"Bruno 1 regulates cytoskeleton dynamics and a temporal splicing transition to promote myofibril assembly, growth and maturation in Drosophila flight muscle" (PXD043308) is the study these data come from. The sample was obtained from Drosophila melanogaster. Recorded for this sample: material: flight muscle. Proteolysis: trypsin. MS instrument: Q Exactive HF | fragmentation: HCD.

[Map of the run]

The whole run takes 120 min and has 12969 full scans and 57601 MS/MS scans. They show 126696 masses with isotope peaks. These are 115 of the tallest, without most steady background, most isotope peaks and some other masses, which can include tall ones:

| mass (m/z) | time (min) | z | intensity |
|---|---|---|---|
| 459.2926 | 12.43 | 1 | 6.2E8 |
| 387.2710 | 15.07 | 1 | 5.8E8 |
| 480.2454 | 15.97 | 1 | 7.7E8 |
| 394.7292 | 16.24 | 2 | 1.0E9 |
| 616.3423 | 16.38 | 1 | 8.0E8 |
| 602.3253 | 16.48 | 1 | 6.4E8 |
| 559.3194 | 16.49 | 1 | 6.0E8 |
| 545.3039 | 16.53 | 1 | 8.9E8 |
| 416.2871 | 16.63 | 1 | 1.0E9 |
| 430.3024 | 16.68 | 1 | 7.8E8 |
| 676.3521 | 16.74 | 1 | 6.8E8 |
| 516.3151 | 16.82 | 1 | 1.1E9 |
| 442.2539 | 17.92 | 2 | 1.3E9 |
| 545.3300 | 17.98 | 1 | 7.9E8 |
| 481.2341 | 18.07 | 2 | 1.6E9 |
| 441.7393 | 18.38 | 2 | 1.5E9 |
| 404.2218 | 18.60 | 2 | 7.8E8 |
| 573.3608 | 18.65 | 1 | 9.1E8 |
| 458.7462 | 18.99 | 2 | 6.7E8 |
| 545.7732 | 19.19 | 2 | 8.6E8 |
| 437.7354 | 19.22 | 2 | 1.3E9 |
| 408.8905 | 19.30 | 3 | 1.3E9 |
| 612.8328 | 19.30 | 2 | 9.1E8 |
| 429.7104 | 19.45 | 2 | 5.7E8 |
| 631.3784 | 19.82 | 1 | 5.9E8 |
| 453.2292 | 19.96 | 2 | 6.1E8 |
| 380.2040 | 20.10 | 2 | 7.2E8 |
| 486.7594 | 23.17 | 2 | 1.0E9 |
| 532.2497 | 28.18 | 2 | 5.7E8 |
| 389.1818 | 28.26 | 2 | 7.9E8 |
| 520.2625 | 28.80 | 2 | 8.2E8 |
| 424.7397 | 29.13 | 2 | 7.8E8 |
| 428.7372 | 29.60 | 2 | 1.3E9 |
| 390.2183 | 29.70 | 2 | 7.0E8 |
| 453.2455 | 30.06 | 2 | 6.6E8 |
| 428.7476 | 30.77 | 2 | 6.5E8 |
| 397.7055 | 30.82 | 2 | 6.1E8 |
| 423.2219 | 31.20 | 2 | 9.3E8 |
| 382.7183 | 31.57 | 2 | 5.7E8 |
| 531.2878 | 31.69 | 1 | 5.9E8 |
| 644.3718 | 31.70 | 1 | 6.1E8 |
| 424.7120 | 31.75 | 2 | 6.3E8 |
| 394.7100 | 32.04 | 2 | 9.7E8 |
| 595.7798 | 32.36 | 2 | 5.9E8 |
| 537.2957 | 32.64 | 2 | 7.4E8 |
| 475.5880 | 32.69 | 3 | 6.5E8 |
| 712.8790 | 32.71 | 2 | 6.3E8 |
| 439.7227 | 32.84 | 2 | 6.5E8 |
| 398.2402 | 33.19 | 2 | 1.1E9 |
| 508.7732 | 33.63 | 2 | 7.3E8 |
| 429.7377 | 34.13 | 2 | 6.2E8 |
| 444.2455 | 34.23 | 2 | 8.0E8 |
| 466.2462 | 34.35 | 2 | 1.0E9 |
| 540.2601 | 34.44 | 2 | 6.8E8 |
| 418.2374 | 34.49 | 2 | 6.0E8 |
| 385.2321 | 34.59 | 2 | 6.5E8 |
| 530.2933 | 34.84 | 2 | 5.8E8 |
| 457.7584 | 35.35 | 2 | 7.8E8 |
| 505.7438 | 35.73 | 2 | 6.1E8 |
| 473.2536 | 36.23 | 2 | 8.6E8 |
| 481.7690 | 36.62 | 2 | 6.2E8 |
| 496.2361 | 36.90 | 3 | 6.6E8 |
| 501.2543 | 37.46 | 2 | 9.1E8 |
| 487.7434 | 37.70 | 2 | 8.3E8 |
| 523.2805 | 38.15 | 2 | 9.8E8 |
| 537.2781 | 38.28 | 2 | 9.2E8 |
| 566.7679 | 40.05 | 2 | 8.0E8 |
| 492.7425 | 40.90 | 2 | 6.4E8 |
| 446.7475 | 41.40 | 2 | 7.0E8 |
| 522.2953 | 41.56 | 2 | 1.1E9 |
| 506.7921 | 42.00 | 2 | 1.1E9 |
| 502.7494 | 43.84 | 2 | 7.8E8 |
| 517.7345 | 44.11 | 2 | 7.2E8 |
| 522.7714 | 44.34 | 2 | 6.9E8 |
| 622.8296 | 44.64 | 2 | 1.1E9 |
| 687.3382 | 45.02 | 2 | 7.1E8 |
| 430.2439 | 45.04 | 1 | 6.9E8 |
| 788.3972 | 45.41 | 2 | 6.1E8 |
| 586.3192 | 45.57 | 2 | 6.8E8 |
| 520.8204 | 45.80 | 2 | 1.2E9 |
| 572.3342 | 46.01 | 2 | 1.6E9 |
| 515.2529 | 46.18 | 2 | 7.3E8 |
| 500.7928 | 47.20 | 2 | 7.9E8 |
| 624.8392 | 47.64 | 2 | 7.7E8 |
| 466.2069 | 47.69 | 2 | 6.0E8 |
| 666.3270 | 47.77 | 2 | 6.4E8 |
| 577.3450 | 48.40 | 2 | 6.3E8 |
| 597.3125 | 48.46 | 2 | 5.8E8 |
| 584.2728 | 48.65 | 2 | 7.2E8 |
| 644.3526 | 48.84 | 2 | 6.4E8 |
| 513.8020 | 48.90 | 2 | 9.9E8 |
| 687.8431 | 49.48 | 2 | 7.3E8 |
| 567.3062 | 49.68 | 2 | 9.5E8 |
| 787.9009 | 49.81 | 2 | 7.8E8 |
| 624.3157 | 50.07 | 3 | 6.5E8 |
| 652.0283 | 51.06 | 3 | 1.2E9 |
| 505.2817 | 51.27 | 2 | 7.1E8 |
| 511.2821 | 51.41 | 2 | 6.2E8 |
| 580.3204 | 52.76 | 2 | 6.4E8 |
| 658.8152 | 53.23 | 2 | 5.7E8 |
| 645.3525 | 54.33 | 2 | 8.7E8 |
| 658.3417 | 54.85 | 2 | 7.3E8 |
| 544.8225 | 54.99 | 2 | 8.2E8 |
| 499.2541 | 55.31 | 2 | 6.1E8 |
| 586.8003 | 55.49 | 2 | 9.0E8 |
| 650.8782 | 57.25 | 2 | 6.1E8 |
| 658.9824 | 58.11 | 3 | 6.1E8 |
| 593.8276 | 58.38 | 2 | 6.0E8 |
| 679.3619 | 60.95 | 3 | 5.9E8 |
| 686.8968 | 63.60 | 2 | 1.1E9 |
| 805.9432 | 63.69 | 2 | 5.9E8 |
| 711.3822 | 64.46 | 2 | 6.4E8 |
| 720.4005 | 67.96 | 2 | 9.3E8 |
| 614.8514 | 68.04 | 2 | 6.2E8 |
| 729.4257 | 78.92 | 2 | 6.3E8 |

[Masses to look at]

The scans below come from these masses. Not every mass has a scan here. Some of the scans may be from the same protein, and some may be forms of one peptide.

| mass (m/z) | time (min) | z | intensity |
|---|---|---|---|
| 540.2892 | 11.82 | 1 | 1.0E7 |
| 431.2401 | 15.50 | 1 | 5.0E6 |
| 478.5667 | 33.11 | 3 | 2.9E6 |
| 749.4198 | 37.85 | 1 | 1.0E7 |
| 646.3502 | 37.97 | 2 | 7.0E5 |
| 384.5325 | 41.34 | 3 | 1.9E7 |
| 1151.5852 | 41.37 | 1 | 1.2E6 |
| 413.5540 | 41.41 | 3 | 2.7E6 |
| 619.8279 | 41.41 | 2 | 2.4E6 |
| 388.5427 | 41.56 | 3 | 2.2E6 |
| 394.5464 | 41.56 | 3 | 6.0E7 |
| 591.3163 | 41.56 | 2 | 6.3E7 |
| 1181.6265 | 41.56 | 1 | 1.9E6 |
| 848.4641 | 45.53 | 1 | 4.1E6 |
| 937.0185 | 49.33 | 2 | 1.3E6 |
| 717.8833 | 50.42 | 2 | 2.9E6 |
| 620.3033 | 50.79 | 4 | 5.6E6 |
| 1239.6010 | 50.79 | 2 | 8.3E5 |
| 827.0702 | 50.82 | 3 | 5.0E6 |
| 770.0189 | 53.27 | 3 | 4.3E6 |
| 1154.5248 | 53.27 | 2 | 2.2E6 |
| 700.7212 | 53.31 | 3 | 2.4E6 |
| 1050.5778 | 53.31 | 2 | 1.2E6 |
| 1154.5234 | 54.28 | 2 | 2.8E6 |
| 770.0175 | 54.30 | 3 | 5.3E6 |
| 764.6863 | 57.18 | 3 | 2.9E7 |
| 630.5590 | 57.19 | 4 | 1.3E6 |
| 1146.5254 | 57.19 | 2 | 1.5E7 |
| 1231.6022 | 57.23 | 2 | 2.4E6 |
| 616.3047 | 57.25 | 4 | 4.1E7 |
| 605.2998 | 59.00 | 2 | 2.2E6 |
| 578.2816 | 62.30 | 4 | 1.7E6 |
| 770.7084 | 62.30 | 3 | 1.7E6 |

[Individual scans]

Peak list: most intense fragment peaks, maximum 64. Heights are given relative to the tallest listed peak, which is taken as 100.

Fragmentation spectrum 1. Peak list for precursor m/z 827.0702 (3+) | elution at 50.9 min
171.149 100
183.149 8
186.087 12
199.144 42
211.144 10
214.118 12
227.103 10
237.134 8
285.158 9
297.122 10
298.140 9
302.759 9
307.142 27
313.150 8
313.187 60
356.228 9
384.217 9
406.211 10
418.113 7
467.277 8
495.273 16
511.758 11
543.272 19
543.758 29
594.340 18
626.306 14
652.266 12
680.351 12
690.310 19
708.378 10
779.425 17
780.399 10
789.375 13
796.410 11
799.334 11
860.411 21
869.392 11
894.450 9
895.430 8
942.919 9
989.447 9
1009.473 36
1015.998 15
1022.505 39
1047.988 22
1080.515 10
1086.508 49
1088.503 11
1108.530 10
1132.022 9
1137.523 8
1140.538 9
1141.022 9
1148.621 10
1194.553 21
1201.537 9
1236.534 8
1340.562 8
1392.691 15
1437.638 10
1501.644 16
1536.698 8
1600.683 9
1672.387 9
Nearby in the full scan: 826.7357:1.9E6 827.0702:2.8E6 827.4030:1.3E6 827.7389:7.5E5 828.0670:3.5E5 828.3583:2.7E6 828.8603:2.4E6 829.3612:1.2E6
Annotated peaks: 307.142 y2 +C[+57.0215]K, 406.211 y3 +V, 543.272 y4 +H, 690.310 y5 +M[+15.9949], 789.375 y6 +V, 860.411 y7 +A, 989.447 y8 +E, 1086.508 y9 +P, 543.758 y9(2+), 1201.537 y10 +D, 1501.644 y13 +NAD, 869.392 y15(2+) +HV, 942.919 y16(2+) +F, 1047.988 y18(2+) +PI, 1140.538 y20(2+) +NA, 199.144 b2 +VV, 313.187 b3 +N, 384.217 b4 +A, 1392.691 b13, 626.306 y5-CH4SO, 796.410 y7-CH4SO, 1022.505 y9-CH4SO, 511.758 y9-CH4SO(2+), 1437.638 y13-CH4SO, 1108.530 y20-CH4SO(2+), 1132.022 y20-NH3(2+), 171.149 a2, 356.228 a4, 183.149 internal-PI-CO, 186.087 internal-NA, 211.144 internal-PI, 214.118 internal-VN, 227.103 internal-PE, 237.134 internal-HV, 285.158 internal-VNA, 298.140 internal-PEA, 495.273 internal-PIFH, 594.340 internal-PIFHV, 708.378 internal-PIFHVN
Shortlist:
1. VVNAPIFHVNADDPEAVM[+15.9949]HVC[+57.0215]K via the M+1 peak - 99%

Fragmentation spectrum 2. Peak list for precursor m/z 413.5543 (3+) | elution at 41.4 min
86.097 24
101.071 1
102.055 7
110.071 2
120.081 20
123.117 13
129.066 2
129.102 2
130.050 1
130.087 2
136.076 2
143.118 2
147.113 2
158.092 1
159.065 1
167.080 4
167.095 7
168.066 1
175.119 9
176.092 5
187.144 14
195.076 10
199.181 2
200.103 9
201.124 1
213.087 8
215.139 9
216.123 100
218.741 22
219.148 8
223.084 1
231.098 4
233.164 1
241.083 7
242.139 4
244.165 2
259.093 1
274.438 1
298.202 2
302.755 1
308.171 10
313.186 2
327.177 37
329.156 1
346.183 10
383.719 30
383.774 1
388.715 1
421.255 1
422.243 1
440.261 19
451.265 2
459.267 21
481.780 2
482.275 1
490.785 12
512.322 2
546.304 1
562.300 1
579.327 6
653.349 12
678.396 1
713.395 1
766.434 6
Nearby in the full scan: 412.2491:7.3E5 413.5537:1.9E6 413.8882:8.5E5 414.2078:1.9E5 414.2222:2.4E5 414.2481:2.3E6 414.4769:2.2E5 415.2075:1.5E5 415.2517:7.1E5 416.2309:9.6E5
Annotated peaks: 175.119 y1 +R, 346.183 y3 +GN, 459.267 y4 +I, 653.349 y5 +H[+57.0215], 327.177 y5(2+), 766.434 y6 +I, 383.719 y6(2+), 440.261 y7(2+) +L, 490.785 y8(2+) +T, 259.093 b2 +EE, 158.092 y1-NH3, 329.156 y3-NH3, 481.780 y8-H2O(2+), 482.275 y8-NH3(2+), 546.304 y9-H2O(2+), 241.083 b2-H2O, 102.055 a1, 231.098 a2, 187.144 internal-TL-CO, 215.139 internal-TL, 308.171 internal-IH[+57.0215], 421.255 internal-LIH[+57.0215], 86.097 Imm-L/I, 110.071 Imm-H
Shortlist:
1. EETLIH[+57.0215]IGNR - 90%

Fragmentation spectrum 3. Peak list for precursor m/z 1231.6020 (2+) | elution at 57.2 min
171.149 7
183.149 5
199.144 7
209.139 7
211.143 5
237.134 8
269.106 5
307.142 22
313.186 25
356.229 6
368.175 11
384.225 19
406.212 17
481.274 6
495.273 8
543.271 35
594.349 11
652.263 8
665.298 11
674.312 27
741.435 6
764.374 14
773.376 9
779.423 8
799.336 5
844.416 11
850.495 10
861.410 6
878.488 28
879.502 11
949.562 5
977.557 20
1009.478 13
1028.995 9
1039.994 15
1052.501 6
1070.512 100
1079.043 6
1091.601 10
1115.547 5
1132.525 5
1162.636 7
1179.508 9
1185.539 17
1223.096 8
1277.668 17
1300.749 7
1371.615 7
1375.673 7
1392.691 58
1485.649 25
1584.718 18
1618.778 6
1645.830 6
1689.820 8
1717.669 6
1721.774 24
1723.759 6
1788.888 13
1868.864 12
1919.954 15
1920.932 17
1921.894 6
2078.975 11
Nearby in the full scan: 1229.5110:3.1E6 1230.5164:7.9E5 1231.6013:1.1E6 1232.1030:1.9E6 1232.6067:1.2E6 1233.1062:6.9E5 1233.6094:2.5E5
Annotated peaks: 307.142 y2 +C[+57.0215]K, 406.212 y3 +V, 543.271 y4 +H, 674.312 y5 +M, 773.376 y6 +V, 844.416 y7 +A, 1070.512 y9 +PE, 1185.539 y10 +D, 1371.615 y12 +AD, 1485.649 y13 +N, 1584.718 y14 +V, 1721.774 y15 +H, 1868.864 y16 +F, 2078.975 y18 +PI, 1039.994 y18(2+), 1132.525 y20(2+) +NA, 199.144 b2 +VV, 313.186 b3 +N, 384.225 b4 +A, 481.274 b5 +P, 741.435 b7 +IF, 878.488 b8 +H, 977.557 b9 +V, 1091.601 b10 +N, 1162.636 b11 +A, 1277.668 b12 +D, 1392.691 b13 +D, 1618.778 b15 +PE, 1689.820 b16 +A, 1788.888 b17 +V, 1919.954 b18 +M, 1028.995 b19(2+) +H, 1052.501 y9-H2O, 1375.673 b13-NH3, 171.149 a2, 356.229 a4, 850.495 a8, 949.562 a9, 1223.096 precursor-NH3(2+), 183.149 internal-PI-CO, 209.139 internal-HV-CO, 211.143 internal-PI, 237.134 internal-HV, 269.106 internal-MH, 368.175 internal-VMH, 495.273 internal-PIFH
Shortlist:
1. VVNAPIFHVNADDPEAVMHVC[+57.0215]K - 99%

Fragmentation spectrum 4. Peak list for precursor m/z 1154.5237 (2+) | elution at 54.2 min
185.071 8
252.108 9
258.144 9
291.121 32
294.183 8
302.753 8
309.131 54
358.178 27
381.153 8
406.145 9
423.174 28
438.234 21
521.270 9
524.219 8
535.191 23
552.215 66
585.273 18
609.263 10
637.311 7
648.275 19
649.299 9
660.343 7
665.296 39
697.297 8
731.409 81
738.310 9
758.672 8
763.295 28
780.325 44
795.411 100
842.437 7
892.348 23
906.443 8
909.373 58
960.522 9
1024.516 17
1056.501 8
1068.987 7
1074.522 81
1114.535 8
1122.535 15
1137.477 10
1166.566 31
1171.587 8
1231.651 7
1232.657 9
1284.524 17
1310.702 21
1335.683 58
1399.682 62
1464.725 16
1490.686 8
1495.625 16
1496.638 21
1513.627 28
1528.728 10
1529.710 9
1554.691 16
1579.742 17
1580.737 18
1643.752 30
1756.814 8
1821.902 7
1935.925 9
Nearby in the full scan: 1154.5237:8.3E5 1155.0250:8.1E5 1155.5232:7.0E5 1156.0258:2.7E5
Annotated peaks: 438.234 y3 +YQK, 585.273 y4 +M[+15.9949], 795.411 y6 +PL, 1024.516 y8 +TQ, 1171.587 y9 +F, 1399.682 y11 +PM, 1528.728 y12 +E, 1643.752 y13 +D, 1756.814 y14 +I, 1068.987 y17(2+) +HNE, 309.131 b3 +NGH, 423.174 b4 +N, 552.215 b5 +E, 665.296 b6 +I, 780.325 b7 +D, 909.373 b8 +E, 1137.477 b10 +PM, 1284.524 b11 +F, 1513.627 b13 +TQ, 258.144 y2-NH3, 521.270 y4-CH4SO, 731.409 y6-CH4SO, 906.443 y7-NH3, 960.522 y8-CH4SO, 1335.683 y11-CH4SO, 1464.725 y12-CH4SO, 1579.742 y13-CH4SO, 1935.925 y16-CH4SO, 291.121 b3-H2O, 406.145 b4-NH3, 535.191 b5-NH3, 648.275 b6-NH3, 763.295 b7-NH3, 892.348 b8-NH3, 1495.625 b13-H2O, 1496.638 b13-NH3, 524.219 a5, 637.311 a6, 252.108 internal-HN, 358.178 internal-PLM[+15.9949], 381.153 internal-HNE, 649.299 internal-PLM[+15.9949]YQ, 1580.737 y13-CH4SO iso1
Shortlist:
1. NGHNEIDEPMFTQPLM[+15.9949]YQK - 99%

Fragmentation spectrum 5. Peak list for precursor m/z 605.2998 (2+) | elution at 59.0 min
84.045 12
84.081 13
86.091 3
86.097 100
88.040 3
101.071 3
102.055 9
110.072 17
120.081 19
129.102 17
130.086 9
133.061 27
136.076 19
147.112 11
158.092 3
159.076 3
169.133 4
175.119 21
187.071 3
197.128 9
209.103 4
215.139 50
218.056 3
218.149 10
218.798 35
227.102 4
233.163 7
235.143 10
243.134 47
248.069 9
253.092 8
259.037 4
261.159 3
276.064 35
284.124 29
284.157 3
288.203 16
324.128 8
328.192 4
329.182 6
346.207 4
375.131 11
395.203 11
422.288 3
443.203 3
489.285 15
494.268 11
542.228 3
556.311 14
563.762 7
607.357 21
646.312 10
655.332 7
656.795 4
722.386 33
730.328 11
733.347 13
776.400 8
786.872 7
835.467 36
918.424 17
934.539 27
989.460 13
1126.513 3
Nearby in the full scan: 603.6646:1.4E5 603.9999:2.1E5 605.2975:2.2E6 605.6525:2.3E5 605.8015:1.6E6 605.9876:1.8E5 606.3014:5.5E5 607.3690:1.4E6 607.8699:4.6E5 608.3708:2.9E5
Annotated peaks: 175.119 y1 +R, 395.203 y3 +GY, 494.268 y4 +V, 607.357 y5 +L, 722.386 y6 +D, 835.467 y7 +I, 934.539 y8 +V, 276.064 b2 +DC[+57.0215], 375.131 b3 +V, 158.092 y1-NH3, 88.040 a1, 248.069 a2, 86.097 Imm-L/I, 136.076 Imm-Y
Shortlist:
1. DC[+57.0215]VIDLVGYR - 99%

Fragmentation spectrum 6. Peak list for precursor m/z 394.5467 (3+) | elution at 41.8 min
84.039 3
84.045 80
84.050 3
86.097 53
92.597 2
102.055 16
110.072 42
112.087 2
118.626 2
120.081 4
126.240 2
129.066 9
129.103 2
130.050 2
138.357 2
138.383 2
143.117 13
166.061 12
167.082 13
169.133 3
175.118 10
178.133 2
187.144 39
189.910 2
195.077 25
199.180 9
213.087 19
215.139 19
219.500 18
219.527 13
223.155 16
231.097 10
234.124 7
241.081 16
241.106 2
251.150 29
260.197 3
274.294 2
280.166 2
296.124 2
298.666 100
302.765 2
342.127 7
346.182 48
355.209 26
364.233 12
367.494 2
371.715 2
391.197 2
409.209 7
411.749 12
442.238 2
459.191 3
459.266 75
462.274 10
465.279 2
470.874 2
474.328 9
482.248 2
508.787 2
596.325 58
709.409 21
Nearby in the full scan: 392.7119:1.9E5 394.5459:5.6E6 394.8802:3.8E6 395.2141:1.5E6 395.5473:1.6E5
Against scan 2, this peptide measures about 57.02 Da lighter. Shared peaks include scan 2's y1, y3 and y4. Shifted by that mass, divided by the ion's charge: that scan's y5 to 596.325, y5(2+) to 298.666, y6 to 709.409, y6(2+) to 355.209, y7(2+) to 411.749.
Annotated peaks: 175.118 y1 +R, 346.182 y3 +GN, 459.266 y4 +I, 596.325 y5 +H, 298.666 y5(2+), 709.409 y6 +I, 355.209 y6(2+), 411.749 y7(2+) +L, 462.274 y8(2+) +T, 442.238 y4-NH3, 241.081 b2-H2O, 342.127 b3-H2O, 102.055 a1, 231.097 a2, 187.144 internal-TL-CO, 215.139 internal-TL, 223.155 internal-IH-CO, 251.150 internal-IH, 364.233 internal-LIH, 465.279 internal-TLIH, 84.045 Imm-E-H2O, 86.097 Imm-L/I, 110.072 Imm-H, 112.087 Imm-R-NH3
Shortlist:
1. EETLIHIGNR - 99%

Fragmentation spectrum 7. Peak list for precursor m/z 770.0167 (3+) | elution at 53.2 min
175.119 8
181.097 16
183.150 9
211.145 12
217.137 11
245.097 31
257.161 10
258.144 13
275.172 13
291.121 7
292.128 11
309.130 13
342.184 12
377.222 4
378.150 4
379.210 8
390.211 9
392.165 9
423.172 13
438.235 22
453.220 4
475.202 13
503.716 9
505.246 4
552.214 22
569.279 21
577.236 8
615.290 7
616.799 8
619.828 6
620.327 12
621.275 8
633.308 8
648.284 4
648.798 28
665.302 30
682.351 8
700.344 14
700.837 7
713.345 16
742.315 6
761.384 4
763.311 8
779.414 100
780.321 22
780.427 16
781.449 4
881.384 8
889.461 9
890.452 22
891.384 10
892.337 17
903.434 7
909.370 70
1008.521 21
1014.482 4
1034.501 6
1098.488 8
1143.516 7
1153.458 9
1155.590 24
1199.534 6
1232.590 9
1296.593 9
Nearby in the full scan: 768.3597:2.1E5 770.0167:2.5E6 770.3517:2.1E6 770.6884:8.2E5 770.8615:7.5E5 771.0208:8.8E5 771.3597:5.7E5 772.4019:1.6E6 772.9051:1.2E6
The same neutral mass as scan 4, in a different charge state. A modification may sit on another residue here, which would move the fragments between the two sites. The peaks in common include that scan's b3, b4, b5, b6, b7, b8 and y3.
Annotated peaks: 275.172 y2 +QK, 438.235 y3 +Y, 569.279 y4 +M, 682.351 y5 +L, 779.414 y6 +P, 390.211 y6(2+), 1008.521 y8 +TQ, 1155.590 y9 +F, 700.344 y11(2+) +PM[+15.9949], 309.130 b3 +NGH, 423.172 b4 +N, 552.214 b5 +E, 665.302 b6 +I, 780.321 b7 +D, 909.370 b8 +E, 503.716 b9(2+) +P, 1153.458 b10 +M[+15.9949], 577.236 b10(2+), 257.161 y2-H2O, 258.144 y2-NH3, 890.452 y7-NH3, 291.121 b3-H2O, 763.311 b7-NH3, 892.337 b8-NH3, 183.150 internal-PL-CO, 211.145 internal-PL, 245.097 internal-PM[+15.9949], 292.128 internal-YQ, 342.184 internal-PLM, 392.165 internal-PM[+15.9949]F, 505.246 internal-PLMY, 621.275 internal-PM[+15.9949]FTQ, 633.308 internal-PLMYQ
Shortlist:
1. NGHNEIDEPM[+15.9949]FTQPLMYQK - 99%

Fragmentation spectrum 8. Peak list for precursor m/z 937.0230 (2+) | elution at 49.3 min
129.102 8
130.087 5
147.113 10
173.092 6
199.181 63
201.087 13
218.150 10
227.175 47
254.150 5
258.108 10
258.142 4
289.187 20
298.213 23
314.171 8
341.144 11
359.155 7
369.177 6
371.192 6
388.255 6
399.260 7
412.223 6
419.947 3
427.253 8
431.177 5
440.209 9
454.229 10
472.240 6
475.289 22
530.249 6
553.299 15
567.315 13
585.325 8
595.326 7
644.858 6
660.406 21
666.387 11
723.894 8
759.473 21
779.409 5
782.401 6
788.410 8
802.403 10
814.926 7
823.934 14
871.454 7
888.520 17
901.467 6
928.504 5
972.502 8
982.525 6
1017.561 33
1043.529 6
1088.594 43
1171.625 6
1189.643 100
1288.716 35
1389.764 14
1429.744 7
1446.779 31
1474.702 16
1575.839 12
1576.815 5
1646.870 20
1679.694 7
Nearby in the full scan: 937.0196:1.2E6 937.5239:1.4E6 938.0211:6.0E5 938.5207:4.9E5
Annotated peaks: 147.113 y1 +K, 218.150 y2 +A, 289.187 y3 +A, 388.255 y4 +V, 475.289 y5 +S, 660.406 y6 +K[+57.0215], 759.473 y7 +V, 888.520 y8 +E, 1017.561 y9 +E, 1088.594 y10 +A, 1189.643 y11 +T, 595.326 y11(2+), 1288.716 y12 +V, 644.858 y12(2+), 1389.764 y13 +T, 1446.779 y14 +G, 723.894 y14(2+), 1575.839 y15 +E, 788.410 y15(2+), 1646.870 y16 +A, 823.934 y16(2+), 227.175 b2 +LI, 298.213 b3 +A, 427.253 b4 +E, 585.325 b6 +GT, 129.102 y1-H2O, 130.087 y1-NH3, 1171.625 y11-H2O, 1429.744 y14-NH3, 779.409 y15-H2O(2+), 814.926 y16-H2O(2+), 567.315 b6-H2O, 666.387 b7-H2O, 199.181 a2, 399.260 a4, 928.504 precursor-NH3(2+), 173.092 internal-TA, 201.087 internal-AE, 258.108 internal-AEG, 314.171 internal-IAE, 359.155 internal-AEGT, 371.192 internal-IAEG, 431.177 internal-TAEE
Shortlist:
1. LIAEGTVTAEEVK[+57.0215]SVAAK - 90%

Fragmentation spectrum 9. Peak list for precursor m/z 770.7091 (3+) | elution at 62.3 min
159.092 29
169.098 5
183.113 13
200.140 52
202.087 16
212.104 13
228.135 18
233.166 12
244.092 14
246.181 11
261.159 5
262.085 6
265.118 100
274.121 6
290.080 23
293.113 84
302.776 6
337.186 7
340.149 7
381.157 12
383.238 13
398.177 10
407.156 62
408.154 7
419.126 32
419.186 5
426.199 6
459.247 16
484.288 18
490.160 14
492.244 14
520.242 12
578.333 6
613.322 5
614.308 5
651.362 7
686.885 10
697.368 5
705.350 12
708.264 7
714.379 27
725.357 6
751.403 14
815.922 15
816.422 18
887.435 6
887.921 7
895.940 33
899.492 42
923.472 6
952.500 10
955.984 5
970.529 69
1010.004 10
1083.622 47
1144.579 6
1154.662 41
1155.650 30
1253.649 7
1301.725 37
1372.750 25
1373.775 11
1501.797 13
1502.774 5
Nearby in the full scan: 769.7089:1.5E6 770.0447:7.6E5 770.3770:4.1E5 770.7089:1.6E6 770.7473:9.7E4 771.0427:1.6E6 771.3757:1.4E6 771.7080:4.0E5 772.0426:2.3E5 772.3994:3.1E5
Annotated peaks: 246.181 y2 +VK, 383.238 y3 +H, 484.288 y4 +T, 613.322 y5 +E, 714.379 y6 +T, 899.492 y7 +K[+57.0215], 970.529 y8 +A, 1083.622 y9 +L, 1154.662 y10 +A, 1301.725 y11 +F, 651.362 y11(2+), 1372.750 y12 +A, 686.885 y12(2+), 1501.797 y13 +E, 751.403 y13(2+), 815.922 y14(2+) +E, 895.940 y15(2+) +C[+57.0215], 293.113 b2 +YE, 407.156 b3 +N, 520.242 b4 +I, 887.435 y15-NH3(2+), 265.118 a2, 492.244 a4, 200.140 internal-NI-CO, 228.135 internal-NI, 244.092 internal-EN, 262.085 internal-C[+57.0215]E-CO, 274.121 internal-IC[+57.0215], 290.080 internal-C[+57.0215]E, 490.160 internal-C[+57.0215]EEA, 816.422 y14(2+) iso1
Shortlist:
1. YENIC[+57.0215]EEAFALAK[+57.0215]TETHVK - 90%

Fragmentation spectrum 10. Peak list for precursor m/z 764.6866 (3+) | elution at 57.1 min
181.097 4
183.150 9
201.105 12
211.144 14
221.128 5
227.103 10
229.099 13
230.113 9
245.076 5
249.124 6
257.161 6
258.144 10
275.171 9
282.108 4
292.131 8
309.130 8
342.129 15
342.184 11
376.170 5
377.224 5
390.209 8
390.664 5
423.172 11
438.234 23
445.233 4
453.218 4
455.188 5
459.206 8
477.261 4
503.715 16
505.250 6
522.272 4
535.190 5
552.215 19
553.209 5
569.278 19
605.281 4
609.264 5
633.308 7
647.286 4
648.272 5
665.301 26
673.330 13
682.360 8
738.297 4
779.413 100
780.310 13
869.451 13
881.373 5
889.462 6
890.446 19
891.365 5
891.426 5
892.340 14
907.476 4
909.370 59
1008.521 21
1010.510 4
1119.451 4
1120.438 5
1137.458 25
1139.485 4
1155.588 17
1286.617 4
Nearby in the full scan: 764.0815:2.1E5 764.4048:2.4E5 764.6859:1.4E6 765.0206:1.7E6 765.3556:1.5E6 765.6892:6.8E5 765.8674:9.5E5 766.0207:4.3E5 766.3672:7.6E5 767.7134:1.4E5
Compared with scan 7, the neutral mass is about 15.99 Da lighter. Shared peaks include that scan's y2, y3, y4, y5, y6, y6(2+), y8 and y9. Moved by the same mass: that scan's b10 to 1137.458.
Annotated peaks: 275.171 y2 +QK, 438.234 y3 +Y, 569.278 y4 +M, 682.360 y5 +L, 779.413 y6 +P, 390.209 y6(2+), 907.476 y7 +Q, 1008.521 y8 +T, 1155.588 y9 +F, 1286.617 y10 +M, 309.130 b3 +NGH, 423.172 b4 +N, 552.215 b5 +E, 665.301 b6 +I, 390.664 b7(2+) +D, 909.370 b8 +E, 455.188 b8(2+), 503.715 b9(2+) +P, 1137.458 b10 +M, 257.161 y2-H2O, 258.144 y2-NH3, 890.446 y7-NH3, 535.190 b5-NH3, 647.286 b6-H2O, 648.272 b6-NH3, 891.365 b8-H2O, 892.340 b8-NH3, 1119.451 b10-H2O, 1120.438 b10-NH3, 881.373 a8, 183.150 internal-PL-CO, 201.105 internal-PM-CO, 211.144 internal-PL, 221.128 internal-FT-CO, 227.103 internal-EP, 229.099 internal-PM, 230.113 internal-TQ, 245.076 internal-DE, 249.124 internal-FT, 292.131 internal-YQ, 342.129 internal-DEP, 342.184 internal-PLM, 376.170 internal-PMF, 505.250 internal-PLMY, 633.308 internal-PLMYQ
Shortlist:
1. NGHNEIDEPMFTQPLMYQK - 99%

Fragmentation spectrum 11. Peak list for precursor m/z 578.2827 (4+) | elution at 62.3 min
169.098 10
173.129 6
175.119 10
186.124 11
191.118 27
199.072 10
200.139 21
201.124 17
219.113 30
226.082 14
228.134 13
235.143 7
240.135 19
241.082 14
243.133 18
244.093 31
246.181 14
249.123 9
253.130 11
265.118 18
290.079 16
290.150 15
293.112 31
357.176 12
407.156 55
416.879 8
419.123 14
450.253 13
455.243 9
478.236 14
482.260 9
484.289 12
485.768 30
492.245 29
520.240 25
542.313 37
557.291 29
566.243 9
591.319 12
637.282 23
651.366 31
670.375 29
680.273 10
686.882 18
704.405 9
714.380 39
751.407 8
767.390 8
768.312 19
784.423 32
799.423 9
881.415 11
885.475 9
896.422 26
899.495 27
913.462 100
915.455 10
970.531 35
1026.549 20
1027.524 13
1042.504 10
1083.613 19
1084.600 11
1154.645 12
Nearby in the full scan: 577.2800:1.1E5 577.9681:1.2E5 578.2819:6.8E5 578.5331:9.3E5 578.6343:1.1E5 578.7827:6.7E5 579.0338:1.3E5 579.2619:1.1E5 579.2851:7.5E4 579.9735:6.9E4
The same neutral mass as scan 9, in a different charge state and at about the same time. Recurring here: that scan's y6, y7, y8, y9, y10, y11(2+), y12(2+) and y13(2+).
Annotated peaks: 246.181 y2 +VK, 484.289 y4 +TH, 714.380 y6 +TE, 899.495 y7 +K[+57.0215], 450.253 y7(2+), 970.531 y8 +A, 485.768 y8(2+), 1083.613 y9 +L, 542.313 y9(2+), 1154.645 y10 +A, 651.366 y11(2+) +F, 686.882 y12(2+) +A, 751.407 y13(2+) +E, 293.112 b2 +YE, 407.156 b3 +N, 520.240 b4 +I, 680.273 b5 +C[+57.0215], 265.118 a2, 492.245 a4, 290.150 internal-AFA, 357.176 internal-ENI, 419.123 internal-C[+57.0215]EE
Shortlist:
1. YENIC[+57.0215]EEAFALAK[+57.0215]TETHVK - 90%

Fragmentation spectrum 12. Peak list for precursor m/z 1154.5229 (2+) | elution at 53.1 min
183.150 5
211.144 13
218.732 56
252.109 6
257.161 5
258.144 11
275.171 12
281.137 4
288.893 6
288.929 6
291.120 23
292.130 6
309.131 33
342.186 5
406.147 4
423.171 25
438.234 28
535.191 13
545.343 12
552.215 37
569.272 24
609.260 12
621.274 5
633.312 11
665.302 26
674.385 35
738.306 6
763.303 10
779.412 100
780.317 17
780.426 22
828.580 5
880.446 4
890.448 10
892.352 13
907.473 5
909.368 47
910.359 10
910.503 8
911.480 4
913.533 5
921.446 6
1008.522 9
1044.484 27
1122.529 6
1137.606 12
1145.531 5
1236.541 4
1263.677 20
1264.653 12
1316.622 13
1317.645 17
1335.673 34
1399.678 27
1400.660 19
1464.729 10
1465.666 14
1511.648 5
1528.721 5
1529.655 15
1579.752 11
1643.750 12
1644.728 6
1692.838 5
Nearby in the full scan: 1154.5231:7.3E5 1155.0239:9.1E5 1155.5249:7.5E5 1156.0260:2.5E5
Same precursor as scan 4. A modification may sit on another residue here, which would move the fragments between the two sites. Shared peaks include that scan's b5, b6, b7, b8, y3, y11, y12 and y13.
Annotated peaks: 275.171 y2 +QK, 438.234 y3 +Y, 569.272 y4 +M, 779.412 y6 +PL, 907.473 y7 +Q, 1008.522 y8 +T, 1399.678 y11 +PM[+15.9949]F, 1528.721 y12 +E, 1643.750 y13 +D, 309.131 b3 +NGH, 423.171 b4 +N, 552.215 b5 +E, 665.302 b6 +I, 780.317 b7 +D, 909.368 b8 +E, 1529.655 b13, 257.161 y2-H2O, 258.144 y2-NH3, 890.448 y7-NH3, 1335.673 y11-CH4SO, 1579.752 y13-CH4SO, 1692.838 y14-CH4SO, 291.120 b3-H2O, 406.147 b4-NH3, 535.191 b5-NH3, 763.303 b7-NH3, 892.352 b8-NH3, 1511.648 b13-H2O, 281.137 a3, 1122.529 precursor-CH4SO(2+), 1145.531 precursor-H2O(2+), 183.150 internal-PL-CO, 211.144 internal-PL, 252.109 internal-HN, 292.130 internal-YQ, 342.186 internal-PLM, 621.274 internal-PM[+15.9949]FTQ
Shortlist:
1. NGHNEIDEPM[+15.9949]FTQPLMYQK - 99%

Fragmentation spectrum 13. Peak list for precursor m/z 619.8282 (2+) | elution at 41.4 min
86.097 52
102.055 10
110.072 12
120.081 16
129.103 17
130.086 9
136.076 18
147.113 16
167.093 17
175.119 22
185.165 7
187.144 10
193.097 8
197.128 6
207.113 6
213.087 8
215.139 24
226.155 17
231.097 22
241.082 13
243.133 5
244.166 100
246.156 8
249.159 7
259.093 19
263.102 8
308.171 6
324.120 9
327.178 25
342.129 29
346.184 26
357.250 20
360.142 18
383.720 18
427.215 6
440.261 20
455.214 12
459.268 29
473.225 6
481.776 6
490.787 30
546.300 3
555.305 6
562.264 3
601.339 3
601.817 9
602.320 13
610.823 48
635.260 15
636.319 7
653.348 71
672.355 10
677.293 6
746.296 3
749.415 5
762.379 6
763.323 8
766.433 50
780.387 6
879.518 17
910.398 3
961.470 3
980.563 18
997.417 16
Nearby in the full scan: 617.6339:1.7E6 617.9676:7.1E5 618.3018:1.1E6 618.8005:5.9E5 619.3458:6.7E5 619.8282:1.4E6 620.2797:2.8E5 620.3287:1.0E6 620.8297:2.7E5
Same neutral mass as scan 2, at another charge and at about the same time. The peaks in common include that scan's y3, y4, y5, y5(2+), y6, y6(2+), y7(2+) and y8(2+).
Annotated peaks: 175.119 y1 +R, 346.184 y3 +GN, 459.268 y4 +I, 653.348 y5 +H[+57.0215], 327.178 y5(2+), 766.433 y6 +I, 383.720 y6(2+), 879.518 y7 +L, 440.261 y7(2+), 980.563 y8 +T, 490.787 y8(2+), 555.305 y9(2+) +E, 259.093 b2 +EE, 360.142 b3 +T, 473.225 b4 +L, 780.387 b6 +IH[+57.0215], 636.319 y5-NH3, 481.776 y8-H2O(2+), 546.300 y9-H2O(2+), 241.082 b2-H2O, 342.129 b3-H2O, 455.214 b4-H2O, 762.379 b6-H2O, 102.055 a1, 231.097 a2, 610.823 precursor-H2O(2+), 187.144 internal-TL-CO, 197.128 internal-TL-H2O, 215.139 internal-TL, 308.171 internal-IH[+57.0215], 86.097 Imm-L/I, 110.072 Imm-H
Shortlist:
1. EETLIH[+57.0215]IGNR - 90%

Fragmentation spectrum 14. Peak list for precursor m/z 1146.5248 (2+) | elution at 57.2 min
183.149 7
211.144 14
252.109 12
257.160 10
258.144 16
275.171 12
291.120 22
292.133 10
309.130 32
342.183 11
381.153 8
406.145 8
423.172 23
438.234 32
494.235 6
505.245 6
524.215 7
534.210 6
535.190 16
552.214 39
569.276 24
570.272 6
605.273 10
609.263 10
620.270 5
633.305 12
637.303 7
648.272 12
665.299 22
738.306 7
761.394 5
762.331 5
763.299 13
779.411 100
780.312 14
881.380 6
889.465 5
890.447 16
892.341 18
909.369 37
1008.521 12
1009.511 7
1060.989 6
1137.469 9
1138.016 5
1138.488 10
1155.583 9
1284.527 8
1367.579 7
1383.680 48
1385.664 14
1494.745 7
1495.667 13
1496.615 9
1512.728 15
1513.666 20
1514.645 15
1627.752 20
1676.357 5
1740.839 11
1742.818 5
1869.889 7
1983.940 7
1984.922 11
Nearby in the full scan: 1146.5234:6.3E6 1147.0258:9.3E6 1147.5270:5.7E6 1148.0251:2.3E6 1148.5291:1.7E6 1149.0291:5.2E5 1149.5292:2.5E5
Same neutral mass as scan 10, in a different charge state and at about the same time. Recurring here: that scan's b8, b10, y2, y3, y4, y6, y8 and y9.
Annotated peaks: 275.171 y2 +QK, 438.234 y3 +Y, 569.276 y4 +M, 779.411 y6 +PL, 1008.521 y8 +TQ, 1155.583 y9 +F, 1383.680 y11 +PM, 1512.728 y12 +E, 1627.752 y13 +D, 1740.839 y14 +I, 1869.889 y15 +E, 1983.940 y16 +N, 1060.989 y17(2+) +H, 309.130 b3 +NGH, 423.172 b4 +N, 552.214 b5 +E, 665.299 b6 +I, 909.369 b8 +DE, 1137.469 b10 +PM, 1284.527 b11 +F, 257.160 y2-H2O, 258.144 y2-NH3, 890.447 y7-NH3, 291.120 b3-H2O, 406.145 b4-NH3, 534.210 b5-H2O, 535.190 b5-NH3, 648.272 b6-NH3, 763.299 b7-NH3, 892.341 b8-NH3, 1367.579 b12-H2O, 1496.615 b13-NH3, 637.303 a6, 881.380 a8, 1138.016 precursor-NH3(2+), 183.149 internal-PL-CO, 211.144 internal-PL, 252.109 internal-HN, 342.183 internal-PLM, 381.153 internal-HNE, 494.235 internal-HNEI, 505.245 internal-PLMY, 605.273 internal-PMFTQ, 633.305 internal-PLMYQ
Shortlist:
1. NGHNEIDEPMFTQPLMYQK - 99%

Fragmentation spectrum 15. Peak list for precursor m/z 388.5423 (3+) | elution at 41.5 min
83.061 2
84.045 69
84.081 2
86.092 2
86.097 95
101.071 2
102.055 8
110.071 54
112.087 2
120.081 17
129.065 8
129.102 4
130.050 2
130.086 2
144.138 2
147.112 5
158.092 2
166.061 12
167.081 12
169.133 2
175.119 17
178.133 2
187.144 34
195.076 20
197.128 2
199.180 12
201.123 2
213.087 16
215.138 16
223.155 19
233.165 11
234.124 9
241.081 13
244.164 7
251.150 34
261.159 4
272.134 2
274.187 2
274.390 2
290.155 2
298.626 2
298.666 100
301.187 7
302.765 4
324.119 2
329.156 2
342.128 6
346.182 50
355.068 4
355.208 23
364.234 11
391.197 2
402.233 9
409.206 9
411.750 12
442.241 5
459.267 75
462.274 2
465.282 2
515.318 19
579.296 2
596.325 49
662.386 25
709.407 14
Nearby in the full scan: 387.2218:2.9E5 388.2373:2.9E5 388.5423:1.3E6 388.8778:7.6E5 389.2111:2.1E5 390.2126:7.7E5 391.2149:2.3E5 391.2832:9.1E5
Against scan 6, the neutral mass is about 18.01 Da lighter. Shared peaks include that scan's y3, y4, y5, y5(2+), y6, y6(2+), y7(2+) and y8(2+).
Annotated peaks: 175.119 y1 +R, 346.182 y3 +GN, 459.267 y4 +I, 596.325 y5 +H, 298.666 y5(2+), 709.407 y6 +I, 355.208 y6(2+), 411.750 y7(2+) +L, 462.274 y8(2+) +T, 241.081 b2 +EE[-18.0106], 342.128 b3 +T, 158.092 y1-NH3, 272.134 y2-NH3, 329.156 y3-NH3, 442.241 y4-NH3, 579.296 y5-NH3, 290.155 y5-NH3(2+), 324.119 b3-H2O, 102.055 a1, 213.087 a2, 187.144 internal-TL-CO, 197.128 internal-TL-H2O, 215.138 internal-TL, 223.155 internal-IH-CO, 251.150 internal-IH, 364.234 internal-LIH, 465.282 internal-TLIH, 84.045 Imm-E-H2O, 86.097 Imm-L/I, 110.071 Imm-H, 112.087 Imm-R-NH3
Shortlist:
1. EE[-18.0106]TLIHIGNR - 50%
2. E[-18.0106]ETLIHIGNR - 35%
3. other - 15%
Positional isomers that this scan does not fully resolve.

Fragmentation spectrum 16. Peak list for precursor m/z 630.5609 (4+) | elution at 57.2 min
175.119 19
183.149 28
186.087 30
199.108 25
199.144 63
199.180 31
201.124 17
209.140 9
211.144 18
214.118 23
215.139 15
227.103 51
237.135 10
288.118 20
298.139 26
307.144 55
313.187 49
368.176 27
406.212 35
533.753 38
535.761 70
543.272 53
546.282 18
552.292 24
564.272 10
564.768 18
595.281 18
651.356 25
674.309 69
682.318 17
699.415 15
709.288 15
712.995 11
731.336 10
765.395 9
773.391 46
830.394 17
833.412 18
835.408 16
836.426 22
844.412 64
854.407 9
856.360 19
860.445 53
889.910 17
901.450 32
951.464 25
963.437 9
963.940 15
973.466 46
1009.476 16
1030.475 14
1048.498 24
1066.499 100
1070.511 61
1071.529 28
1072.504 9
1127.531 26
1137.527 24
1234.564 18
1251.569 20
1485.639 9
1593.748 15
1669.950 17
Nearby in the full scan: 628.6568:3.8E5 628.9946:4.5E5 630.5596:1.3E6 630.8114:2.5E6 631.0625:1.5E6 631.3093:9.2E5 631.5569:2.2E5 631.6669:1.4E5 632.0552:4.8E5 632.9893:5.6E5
Compared with scan 3, this peptide measures about 57.03 Da heavier. The peaks in common include scan 3's b3, y2, y3, y4, y5, y7, y9 and y13.
Annotated peaks: 307.144 y2 +C[+57.0215]K, 406.212 y3 +V, 543.272 y4 +H, 674.309 y5 +M, 844.412 y7 +AV, 973.466 y8 +E, 1070.511 y9 +P, 535.761 y9(2+), 1485.639 y13, 889.910 y15(2+) +H[+57.0215]V, 963.437 y16(2+) +F, 199.144 b2 +VV, 313.187 b3 +N, 1048.498 b19-H2O(2+), 298.139 internal-PEA, 368.176 internal-VMH, 552.292 internal-PIFH[+57.0215], 963.940 y16(2+) iso1
Shortlist:
1. VVNAPIFH[+57.0215]VNADDPEAVMHVC[+57.0215]K - 65%
2. other - 35%

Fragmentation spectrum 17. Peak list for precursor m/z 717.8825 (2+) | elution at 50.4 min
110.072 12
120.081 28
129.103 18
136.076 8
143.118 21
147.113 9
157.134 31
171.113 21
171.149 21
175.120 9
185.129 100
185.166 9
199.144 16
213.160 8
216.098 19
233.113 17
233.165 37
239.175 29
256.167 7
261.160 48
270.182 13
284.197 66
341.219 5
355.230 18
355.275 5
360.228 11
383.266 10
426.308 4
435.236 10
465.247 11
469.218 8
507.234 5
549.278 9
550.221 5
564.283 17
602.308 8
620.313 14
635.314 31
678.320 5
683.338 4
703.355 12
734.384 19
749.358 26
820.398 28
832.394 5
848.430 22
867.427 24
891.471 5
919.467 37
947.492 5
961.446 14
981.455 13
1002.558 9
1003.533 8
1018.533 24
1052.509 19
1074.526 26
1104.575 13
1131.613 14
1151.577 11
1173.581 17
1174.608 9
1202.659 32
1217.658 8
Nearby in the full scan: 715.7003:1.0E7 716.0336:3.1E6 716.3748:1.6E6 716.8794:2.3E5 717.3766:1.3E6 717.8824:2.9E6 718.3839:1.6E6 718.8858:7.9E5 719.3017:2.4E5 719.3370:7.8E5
Annotated peaks: 233.113 y2 +VD, 683.338 y6, 867.427 y8 +PS, 981.455 y9 +N, 1052.509 y10 +A, 1151.577 y11 +V, 185.129 b2 +LA, 284.197 b3 +V, 383.266 b4 +V, 1002.558 b10, 1131.613 b11 +E, 1202.659 b12 +A, 157.134 a2, 270.182 internal-AVV, 341.219 internal-AVVA, 435.236 internal-PSHL, 564.283 internal-PSHLE, 635.314 internal-PSHLEA, 110.072 Imm-H
Shortlist:
1. LAVVANPSHLEAVD - 99%

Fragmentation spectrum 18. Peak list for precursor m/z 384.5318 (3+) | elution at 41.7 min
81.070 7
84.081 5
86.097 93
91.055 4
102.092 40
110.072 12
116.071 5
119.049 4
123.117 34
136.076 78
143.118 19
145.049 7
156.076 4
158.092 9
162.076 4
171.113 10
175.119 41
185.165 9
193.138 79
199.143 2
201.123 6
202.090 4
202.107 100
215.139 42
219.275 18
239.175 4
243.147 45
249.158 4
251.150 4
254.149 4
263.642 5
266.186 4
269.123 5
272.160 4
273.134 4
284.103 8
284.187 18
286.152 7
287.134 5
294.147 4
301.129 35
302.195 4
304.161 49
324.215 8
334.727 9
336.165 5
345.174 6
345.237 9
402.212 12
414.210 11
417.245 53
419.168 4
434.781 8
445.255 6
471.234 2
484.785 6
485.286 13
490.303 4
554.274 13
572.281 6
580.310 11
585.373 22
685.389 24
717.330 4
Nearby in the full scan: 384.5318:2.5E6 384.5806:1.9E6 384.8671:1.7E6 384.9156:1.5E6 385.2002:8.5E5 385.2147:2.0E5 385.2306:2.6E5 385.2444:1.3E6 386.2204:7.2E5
Annotated peaks: 175.119 y1 +R, 304.161 y2 +E, 417.245 y3 +I, 580.310 y4 +Y, 301.129 b2 +YH, 414.210 b3 +L, 471.234 b4 +G, 572.281 b5 +T, 158.092 y1-NH3, 286.152 y2-H2O, 287.134 y2-NH3, 554.274 b5-H2O, 717.330 b6-H2O, 273.134 a2, 143.118 internal-LG-CO, 171.113 internal-LG, 251.150 internal-HL, 254.149 internal-LGT-H2O, 272.160 internal-LGT, 86.097 Imm-L/I, 110.072 Imm-H, 136.076 Imm-Y
Shortlist:
1. YHLGTYIER - 99%

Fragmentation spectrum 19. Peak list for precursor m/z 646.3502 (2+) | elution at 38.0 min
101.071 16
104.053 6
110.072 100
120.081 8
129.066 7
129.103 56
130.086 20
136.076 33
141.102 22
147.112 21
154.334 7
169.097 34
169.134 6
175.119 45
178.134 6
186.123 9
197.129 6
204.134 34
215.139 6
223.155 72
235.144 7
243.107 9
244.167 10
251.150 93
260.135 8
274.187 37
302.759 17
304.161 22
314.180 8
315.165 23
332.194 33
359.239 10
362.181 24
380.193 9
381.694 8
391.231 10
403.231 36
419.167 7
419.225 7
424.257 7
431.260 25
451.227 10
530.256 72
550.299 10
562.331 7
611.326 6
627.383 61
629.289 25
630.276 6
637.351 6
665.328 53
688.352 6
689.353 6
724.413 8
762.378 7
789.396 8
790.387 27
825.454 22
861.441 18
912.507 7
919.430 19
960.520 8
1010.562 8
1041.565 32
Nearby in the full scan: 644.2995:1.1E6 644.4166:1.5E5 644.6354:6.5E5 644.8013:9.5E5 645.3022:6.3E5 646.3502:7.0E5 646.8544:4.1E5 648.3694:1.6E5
Annotated peaks: 147.112 y1 +K, 204.134 y2 +G, 332.194 y3 +Q, 431.260 y4 +V, 627.383 y6 +PV, 912.507 y9 +AVD, 1041.565 y10 +E, 251.150 b2 +HL, 380.193 b3 +E, 451.227 b4 +A, 550.299 b5 +V, 665.328 b6 +D, 762.378 b7 +P, 381.694 b7(2+), 861.441 b8 +V, 960.520 b9 +V, 129.103 y1-H2O, 130.086 y1-NH3, 186.123 y2-H2O, 314.180 y3-H2O, 315.165 y3-NH3, 724.413 y7-H2O, 362.181 b3-H2O, 223.155 a2, 637.351 precursor-H2O(2+), 169.134 internal-PV-CO, 197.129 internal-PV, 424.257 internal-PVVQ, 101.071 Imm-Q, 110.072 Imm-H
Shortlist:
1. HLEAVDPVVQGK - 99%

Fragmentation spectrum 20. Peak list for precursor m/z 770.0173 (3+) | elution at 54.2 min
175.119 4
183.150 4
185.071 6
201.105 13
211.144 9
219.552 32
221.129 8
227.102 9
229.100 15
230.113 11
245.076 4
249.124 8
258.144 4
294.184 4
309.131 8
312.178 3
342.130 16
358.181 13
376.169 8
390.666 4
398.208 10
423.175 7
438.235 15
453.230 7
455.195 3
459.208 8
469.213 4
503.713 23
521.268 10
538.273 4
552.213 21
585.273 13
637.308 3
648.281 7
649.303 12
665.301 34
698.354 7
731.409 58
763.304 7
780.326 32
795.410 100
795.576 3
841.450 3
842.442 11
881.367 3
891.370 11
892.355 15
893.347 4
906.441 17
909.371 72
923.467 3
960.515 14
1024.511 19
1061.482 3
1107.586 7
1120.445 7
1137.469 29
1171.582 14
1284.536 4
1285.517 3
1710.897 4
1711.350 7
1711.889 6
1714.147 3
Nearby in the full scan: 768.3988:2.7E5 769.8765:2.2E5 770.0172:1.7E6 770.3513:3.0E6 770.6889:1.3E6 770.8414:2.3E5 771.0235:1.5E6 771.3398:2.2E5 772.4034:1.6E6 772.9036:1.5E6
Same neutral mass as scan 12, in a different charge state. A modification may sit on another residue here, which would move the fragments between the two sites. Recurring here: scan 12's b3, b4, b5, b6, b7, b8 and y3.
Annotated peaks: 438.235 y3 +YQK, 585.273 y4 +M[+15.9949], 698.354 y5 +L, 795.410 y6 +P, 398.208 y6(2+), 923.467 y7 +Q, 1024.511 y8 +T, 1171.582 y9 +F, 309.131 b3 +NGH, 423.175 b4 +N, 552.213 b5 +E, 665.301 b6 +I, 780.326 b7 +D, 390.666 b7(2+), 909.371 b8 +E, 455.195 b8(2+), 503.713 b9(2+) +P, 1137.469 b10 +M, 1284.536 b11 +F, 258.144 y2-NH3, 731.409 y6-CH4SO, 906.441 y7-NH3, 960.515 y8-CH4SO, 1107.586 y9-CH4SO, 648.281 b6-NH3, 763.304 b7-NH3, 891.370 b8-H2O, 892.355 b8-NH3, 1120.445 b10-NH3, 637.308 a6, 183.150 internal-PL-CO, 201.105 internal-PM-CO, 211.144 internal-PL, 221.129 internal-FT-CO, 227.102 internal-EP, 229.100 internal-PM, 230.113 internal-TQ, 245.076 internal-DE, 249.124 internal-FT, 342.130 internal-DEP, 358.181 internal-PLM[+15.9949], 376.169 internal-PMF, 649.303 internal-PLM[+15.9949]YQ
Shortlist:
1. NGHNEIDEPMFTQPLM[+15.9949]YQK - 99%

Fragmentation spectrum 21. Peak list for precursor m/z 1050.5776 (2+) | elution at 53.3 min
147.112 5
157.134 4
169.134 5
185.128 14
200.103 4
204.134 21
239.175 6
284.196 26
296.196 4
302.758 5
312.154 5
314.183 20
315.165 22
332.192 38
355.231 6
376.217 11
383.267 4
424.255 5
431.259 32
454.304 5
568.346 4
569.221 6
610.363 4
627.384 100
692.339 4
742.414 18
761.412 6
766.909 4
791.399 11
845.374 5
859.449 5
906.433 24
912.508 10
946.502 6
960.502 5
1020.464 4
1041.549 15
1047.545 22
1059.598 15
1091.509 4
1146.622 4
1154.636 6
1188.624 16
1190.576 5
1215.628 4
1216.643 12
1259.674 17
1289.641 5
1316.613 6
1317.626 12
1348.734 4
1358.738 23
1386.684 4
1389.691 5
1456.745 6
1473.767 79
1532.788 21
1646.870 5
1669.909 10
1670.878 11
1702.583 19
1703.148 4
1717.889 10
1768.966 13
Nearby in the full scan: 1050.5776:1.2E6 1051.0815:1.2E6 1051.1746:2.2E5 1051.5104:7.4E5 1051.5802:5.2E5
Compared with scan 17, the neutral mass is about 665.39 Da heavier. The peaks in common include that scan's b2, b3 and b4. Shifted by that mass: scan 17's y6 to 1348.734 (y12 here), y8 to 1532.788 (y14 here), y9 to 1646.870 (y15 here), y10 to 1717.889 (y16 here).
Annotated peaks: 147.112 y1 +K, 204.134 y2 +G, 332.192 y3 +Q, 431.259 y4 +V, 627.384 y6 +PV, 742.414 y7 +D, 912.508 y9 +AV, 1041.549 y10 +E, 1154.636 y11 +L, 1348.734 y12 +H[+57.0215], 1532.788 y14 +PS, 766.909 y14(2+), 1646.870 y15 +N, 1717.889 y16 +A, 859.449 y16(2+), 185.128 b2 +LA, 284.196 b3 +V, 383.267 b4 +V, 454.304 b5 +A, 568.346 b6 +N, 946.502 b9 +PSH[+57.0215], 1059.598 b10 +L, 1188.624 b11 +E, 1259.674 b12 +A, 1358.738 b13 +V, 1473.767 b14 +D, 1669.909 b16 +PV, 1768.966 b17 +V, 314.183 y3-H2O, 315.165 y3-NH3, 610.363 y6-NH3, 1456.745 b14-NH3, 157.134 a2, 296.196 internal-PVV, 312.154 internal-VDP, 424.255 internal-PVVQ, 692.339 internal-PSH[+57.0215]LEA
Shortlist:
1. LAVVANPSH[+57.0215]LEAVDPVVQGK - 90%

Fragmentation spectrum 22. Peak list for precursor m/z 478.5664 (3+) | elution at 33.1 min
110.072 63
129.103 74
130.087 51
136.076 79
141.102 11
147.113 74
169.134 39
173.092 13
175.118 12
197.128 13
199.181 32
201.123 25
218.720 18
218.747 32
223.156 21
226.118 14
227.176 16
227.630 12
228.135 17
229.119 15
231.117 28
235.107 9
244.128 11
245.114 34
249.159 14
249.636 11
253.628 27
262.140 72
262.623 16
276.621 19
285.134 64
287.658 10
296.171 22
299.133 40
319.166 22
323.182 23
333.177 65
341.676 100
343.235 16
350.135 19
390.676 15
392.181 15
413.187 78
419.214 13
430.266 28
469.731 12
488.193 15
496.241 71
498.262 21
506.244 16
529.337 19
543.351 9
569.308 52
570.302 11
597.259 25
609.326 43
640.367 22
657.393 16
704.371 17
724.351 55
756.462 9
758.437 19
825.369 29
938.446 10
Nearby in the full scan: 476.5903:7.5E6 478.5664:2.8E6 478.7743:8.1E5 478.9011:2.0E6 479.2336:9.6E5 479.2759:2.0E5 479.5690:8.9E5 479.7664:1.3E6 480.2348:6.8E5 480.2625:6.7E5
Annotated peaks: 147.113 y1 +K, 262.140 y2 +D, 333.177 y3 +A, 496.241 y4 +Y, 609.326 y5 +L, 724.351 y6 +D, 323.182 b2 +HK[+57.0215], 597.259 b4 +NC[+57.0215], 299.133 b4(2+), 825.369 b6 +LD, 413.187 b6(2+), 938.446 b7 +L, 469.731 b7(2+), 129.103 y1-H2O, 130.087 y1-NH3, 244.128 y2-H2O, 245.114 y2-NH3, 201.123 internal-LD-CO, 229.119 internal-LD, 235.107 internal-YA, 350.135 internal-YAD, 392.181 internal-DLY, 110.072 Imm-H, 136.076 Imm-Y
Shortlist:
1. HK[+57.0215]NC[+57.0215]LDLYADK - 55%
2. H[+57.0215]KNC[+57.0215]LDLYADK - 15%
3. other - 30%
Positional isomers that this scan does not fully resolve.

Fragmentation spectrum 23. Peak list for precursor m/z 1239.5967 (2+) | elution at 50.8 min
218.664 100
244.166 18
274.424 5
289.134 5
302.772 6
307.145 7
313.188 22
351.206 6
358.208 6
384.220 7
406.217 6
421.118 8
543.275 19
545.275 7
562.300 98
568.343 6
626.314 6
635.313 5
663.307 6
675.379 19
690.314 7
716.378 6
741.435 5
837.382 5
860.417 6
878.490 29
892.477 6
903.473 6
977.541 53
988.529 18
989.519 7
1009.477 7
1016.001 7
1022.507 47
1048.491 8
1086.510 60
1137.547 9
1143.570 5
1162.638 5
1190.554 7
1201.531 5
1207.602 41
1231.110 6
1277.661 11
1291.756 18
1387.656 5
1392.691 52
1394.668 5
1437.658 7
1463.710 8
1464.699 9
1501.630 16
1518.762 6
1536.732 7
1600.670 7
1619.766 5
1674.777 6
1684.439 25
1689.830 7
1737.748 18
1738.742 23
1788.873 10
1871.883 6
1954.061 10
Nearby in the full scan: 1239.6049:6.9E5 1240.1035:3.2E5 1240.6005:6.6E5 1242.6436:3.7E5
Compared with scan 3, the neutral mass is about 15.99 Da heavier. The peaks in common include scan 3's b11, b12, b13, b16, b17, y2, y3 and y4. Shifted by that mass: scan 3's y5 to 690.314, y7 to 860.417, y9 to 1086.510, y10 to 1201.531, y13 to 1501.630.
Annotated peaks: 307.145 y2 +C[+57.0215]K, 406.217 y3 +V, 543.275 y4 +H, 690.314 y5 +M[+15.9949], 860.417 y7 +AV, 1086.510 y9 +PE, 1201.531 y10 +D, 1501.630 y13 +NAD, 1737.748 y15 +HV, 313.188 b3 +VVN, 384.220 b4 +A, 741.435 b7 +PIF, 878.490 b8 +H, 977.541 b9 +V, 1162.638 b11 +NA, 1277.661 b12 +D, 1392.691 b13 +D, 1689.830 b16 +PEA, 1788.873 b17 +V, 289.134 y2-H2O, 626.314 y5-CH4SO, 1022.507 y9-CH4SO, 1207.602 precursor-CH4SO(2+), 1738.742 y15 iso1
Shortlist:
1. VVNAPIFHVNADDPEAVM[+15.9949]HVC[+57.0215]K - 99%

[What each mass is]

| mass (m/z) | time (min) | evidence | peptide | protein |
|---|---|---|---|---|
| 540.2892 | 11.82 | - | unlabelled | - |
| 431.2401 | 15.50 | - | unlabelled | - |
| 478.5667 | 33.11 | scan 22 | HK[+57.0215]NC[+57.0215]LDLYADK (uncertain) | Ogdh1, if the peptide is right |
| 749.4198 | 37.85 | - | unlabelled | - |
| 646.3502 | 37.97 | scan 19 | HLEAVDPVVQGK | Ogdh1 |
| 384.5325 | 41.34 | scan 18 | YHLGTYIER | Ogdh1 |
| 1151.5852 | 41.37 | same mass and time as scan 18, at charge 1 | YHLGTYIER | Ogdh1 |
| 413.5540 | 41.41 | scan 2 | EETLIH[+57.0215]IGNR | Ogdh1 |
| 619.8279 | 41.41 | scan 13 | EETLIH[+57.0215]IGNR | Ogdh1 |
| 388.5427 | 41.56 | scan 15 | EE[-18.0106]TLIHIGNR (site uncertain) | Ogdh1 |
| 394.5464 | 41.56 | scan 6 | EETLIHIGNR | Ogdh1 |
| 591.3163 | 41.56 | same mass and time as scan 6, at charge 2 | EETLIHIGNR | Ogdh1 |
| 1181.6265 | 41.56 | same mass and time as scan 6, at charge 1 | EETLIHIGNR | Ogdh1 |
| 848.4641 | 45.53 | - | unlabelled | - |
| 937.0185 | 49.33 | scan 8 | LIAEGTVTAEEVK[+57.0215]SVAAK | Ogdh1 |
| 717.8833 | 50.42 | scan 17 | LAVVANPSHLEAVD | Ogdh1 |
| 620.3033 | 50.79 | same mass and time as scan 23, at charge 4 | VVNAPIFHVNADDPEAVM[+15.9949]HVC[+57.0215]K | Ogdh1 |
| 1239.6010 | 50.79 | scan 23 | VVNAPIFHVNADDPEAVM[+15.9949]HVC[+57.0215]K | Ogdh1 |
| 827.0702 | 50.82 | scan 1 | VVNAPIFHVNADDPEAVM[+15.9949]HVC[+57.0215]K via the M+1 peak | Ogdh1 |
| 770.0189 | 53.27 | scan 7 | NGHNEIDEPM[+15.9949]FTQPLMYQK | Ogdh1 |
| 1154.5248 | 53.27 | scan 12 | NGHNEIDEPM[+15.9949]FTQPLMYQK | Ogdh1 |
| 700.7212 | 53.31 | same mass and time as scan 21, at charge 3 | LAVVANPSH[+57.0215]LEAVDPVVQGK | Ogdh1 |
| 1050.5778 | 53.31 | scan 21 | LAVVANPSH[+57.0215]LEAVDPVVQGK | Ogdh1 |
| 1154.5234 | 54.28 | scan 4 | NGHNEIDEPMFTQPLM[+15.9949]YQK | Ogdh1 |
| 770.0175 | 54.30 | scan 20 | NGHNEIDEPMFTQPLM[+15.9949]YQK | Ogdh1 |
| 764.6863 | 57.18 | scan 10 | NGHNEIDEPMFTQPLMYQK | Ogdh1 |
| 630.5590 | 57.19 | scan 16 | VVNAPIFH[+57.0215]VNADDPEAVMHVC[+57.0215]K (uncertain) | Ogdh1, if the peptide is right |
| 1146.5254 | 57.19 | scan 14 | NGHNEIDEPMFTQPLMYQK | Ogdh1 |
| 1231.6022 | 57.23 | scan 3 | VVNAPIFHVNADDPEAVMHVC[+57.0215]K | Ogdh1 |
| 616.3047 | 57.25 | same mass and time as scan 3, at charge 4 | VVNAPIFHVNADDPEAVMHVC[+57.0215]K | Ogdh1 |
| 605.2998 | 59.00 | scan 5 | DC[+57.0215]VIDLVGYR | Ogdh1 |
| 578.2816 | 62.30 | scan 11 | YENIC[+57.0215]EEAFALAK[+57.0215]TETHVK | Ogdh1 |
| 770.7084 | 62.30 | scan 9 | YENIC[+57.0215]EEAFALAK[+57.0215]TETHVK | Ogdh1 |

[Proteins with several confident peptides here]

- Scans 1, 2, 3, 4, 5, 6, 7, 8, 9, 10, 11, 12, 13, 14, 15, 17, 18, 19, 20, 21 and 23: 10 peptides of 2-oxoglutarate dehydrogenase, mitochondrial (Ogdh1, A8JNU6). These scans cover residues 343-351, 362-381, 461-482, 494-503, 505-523, 538-574 and 602-611 of its 1105 residues. Scans 16 and 22 may belong here too.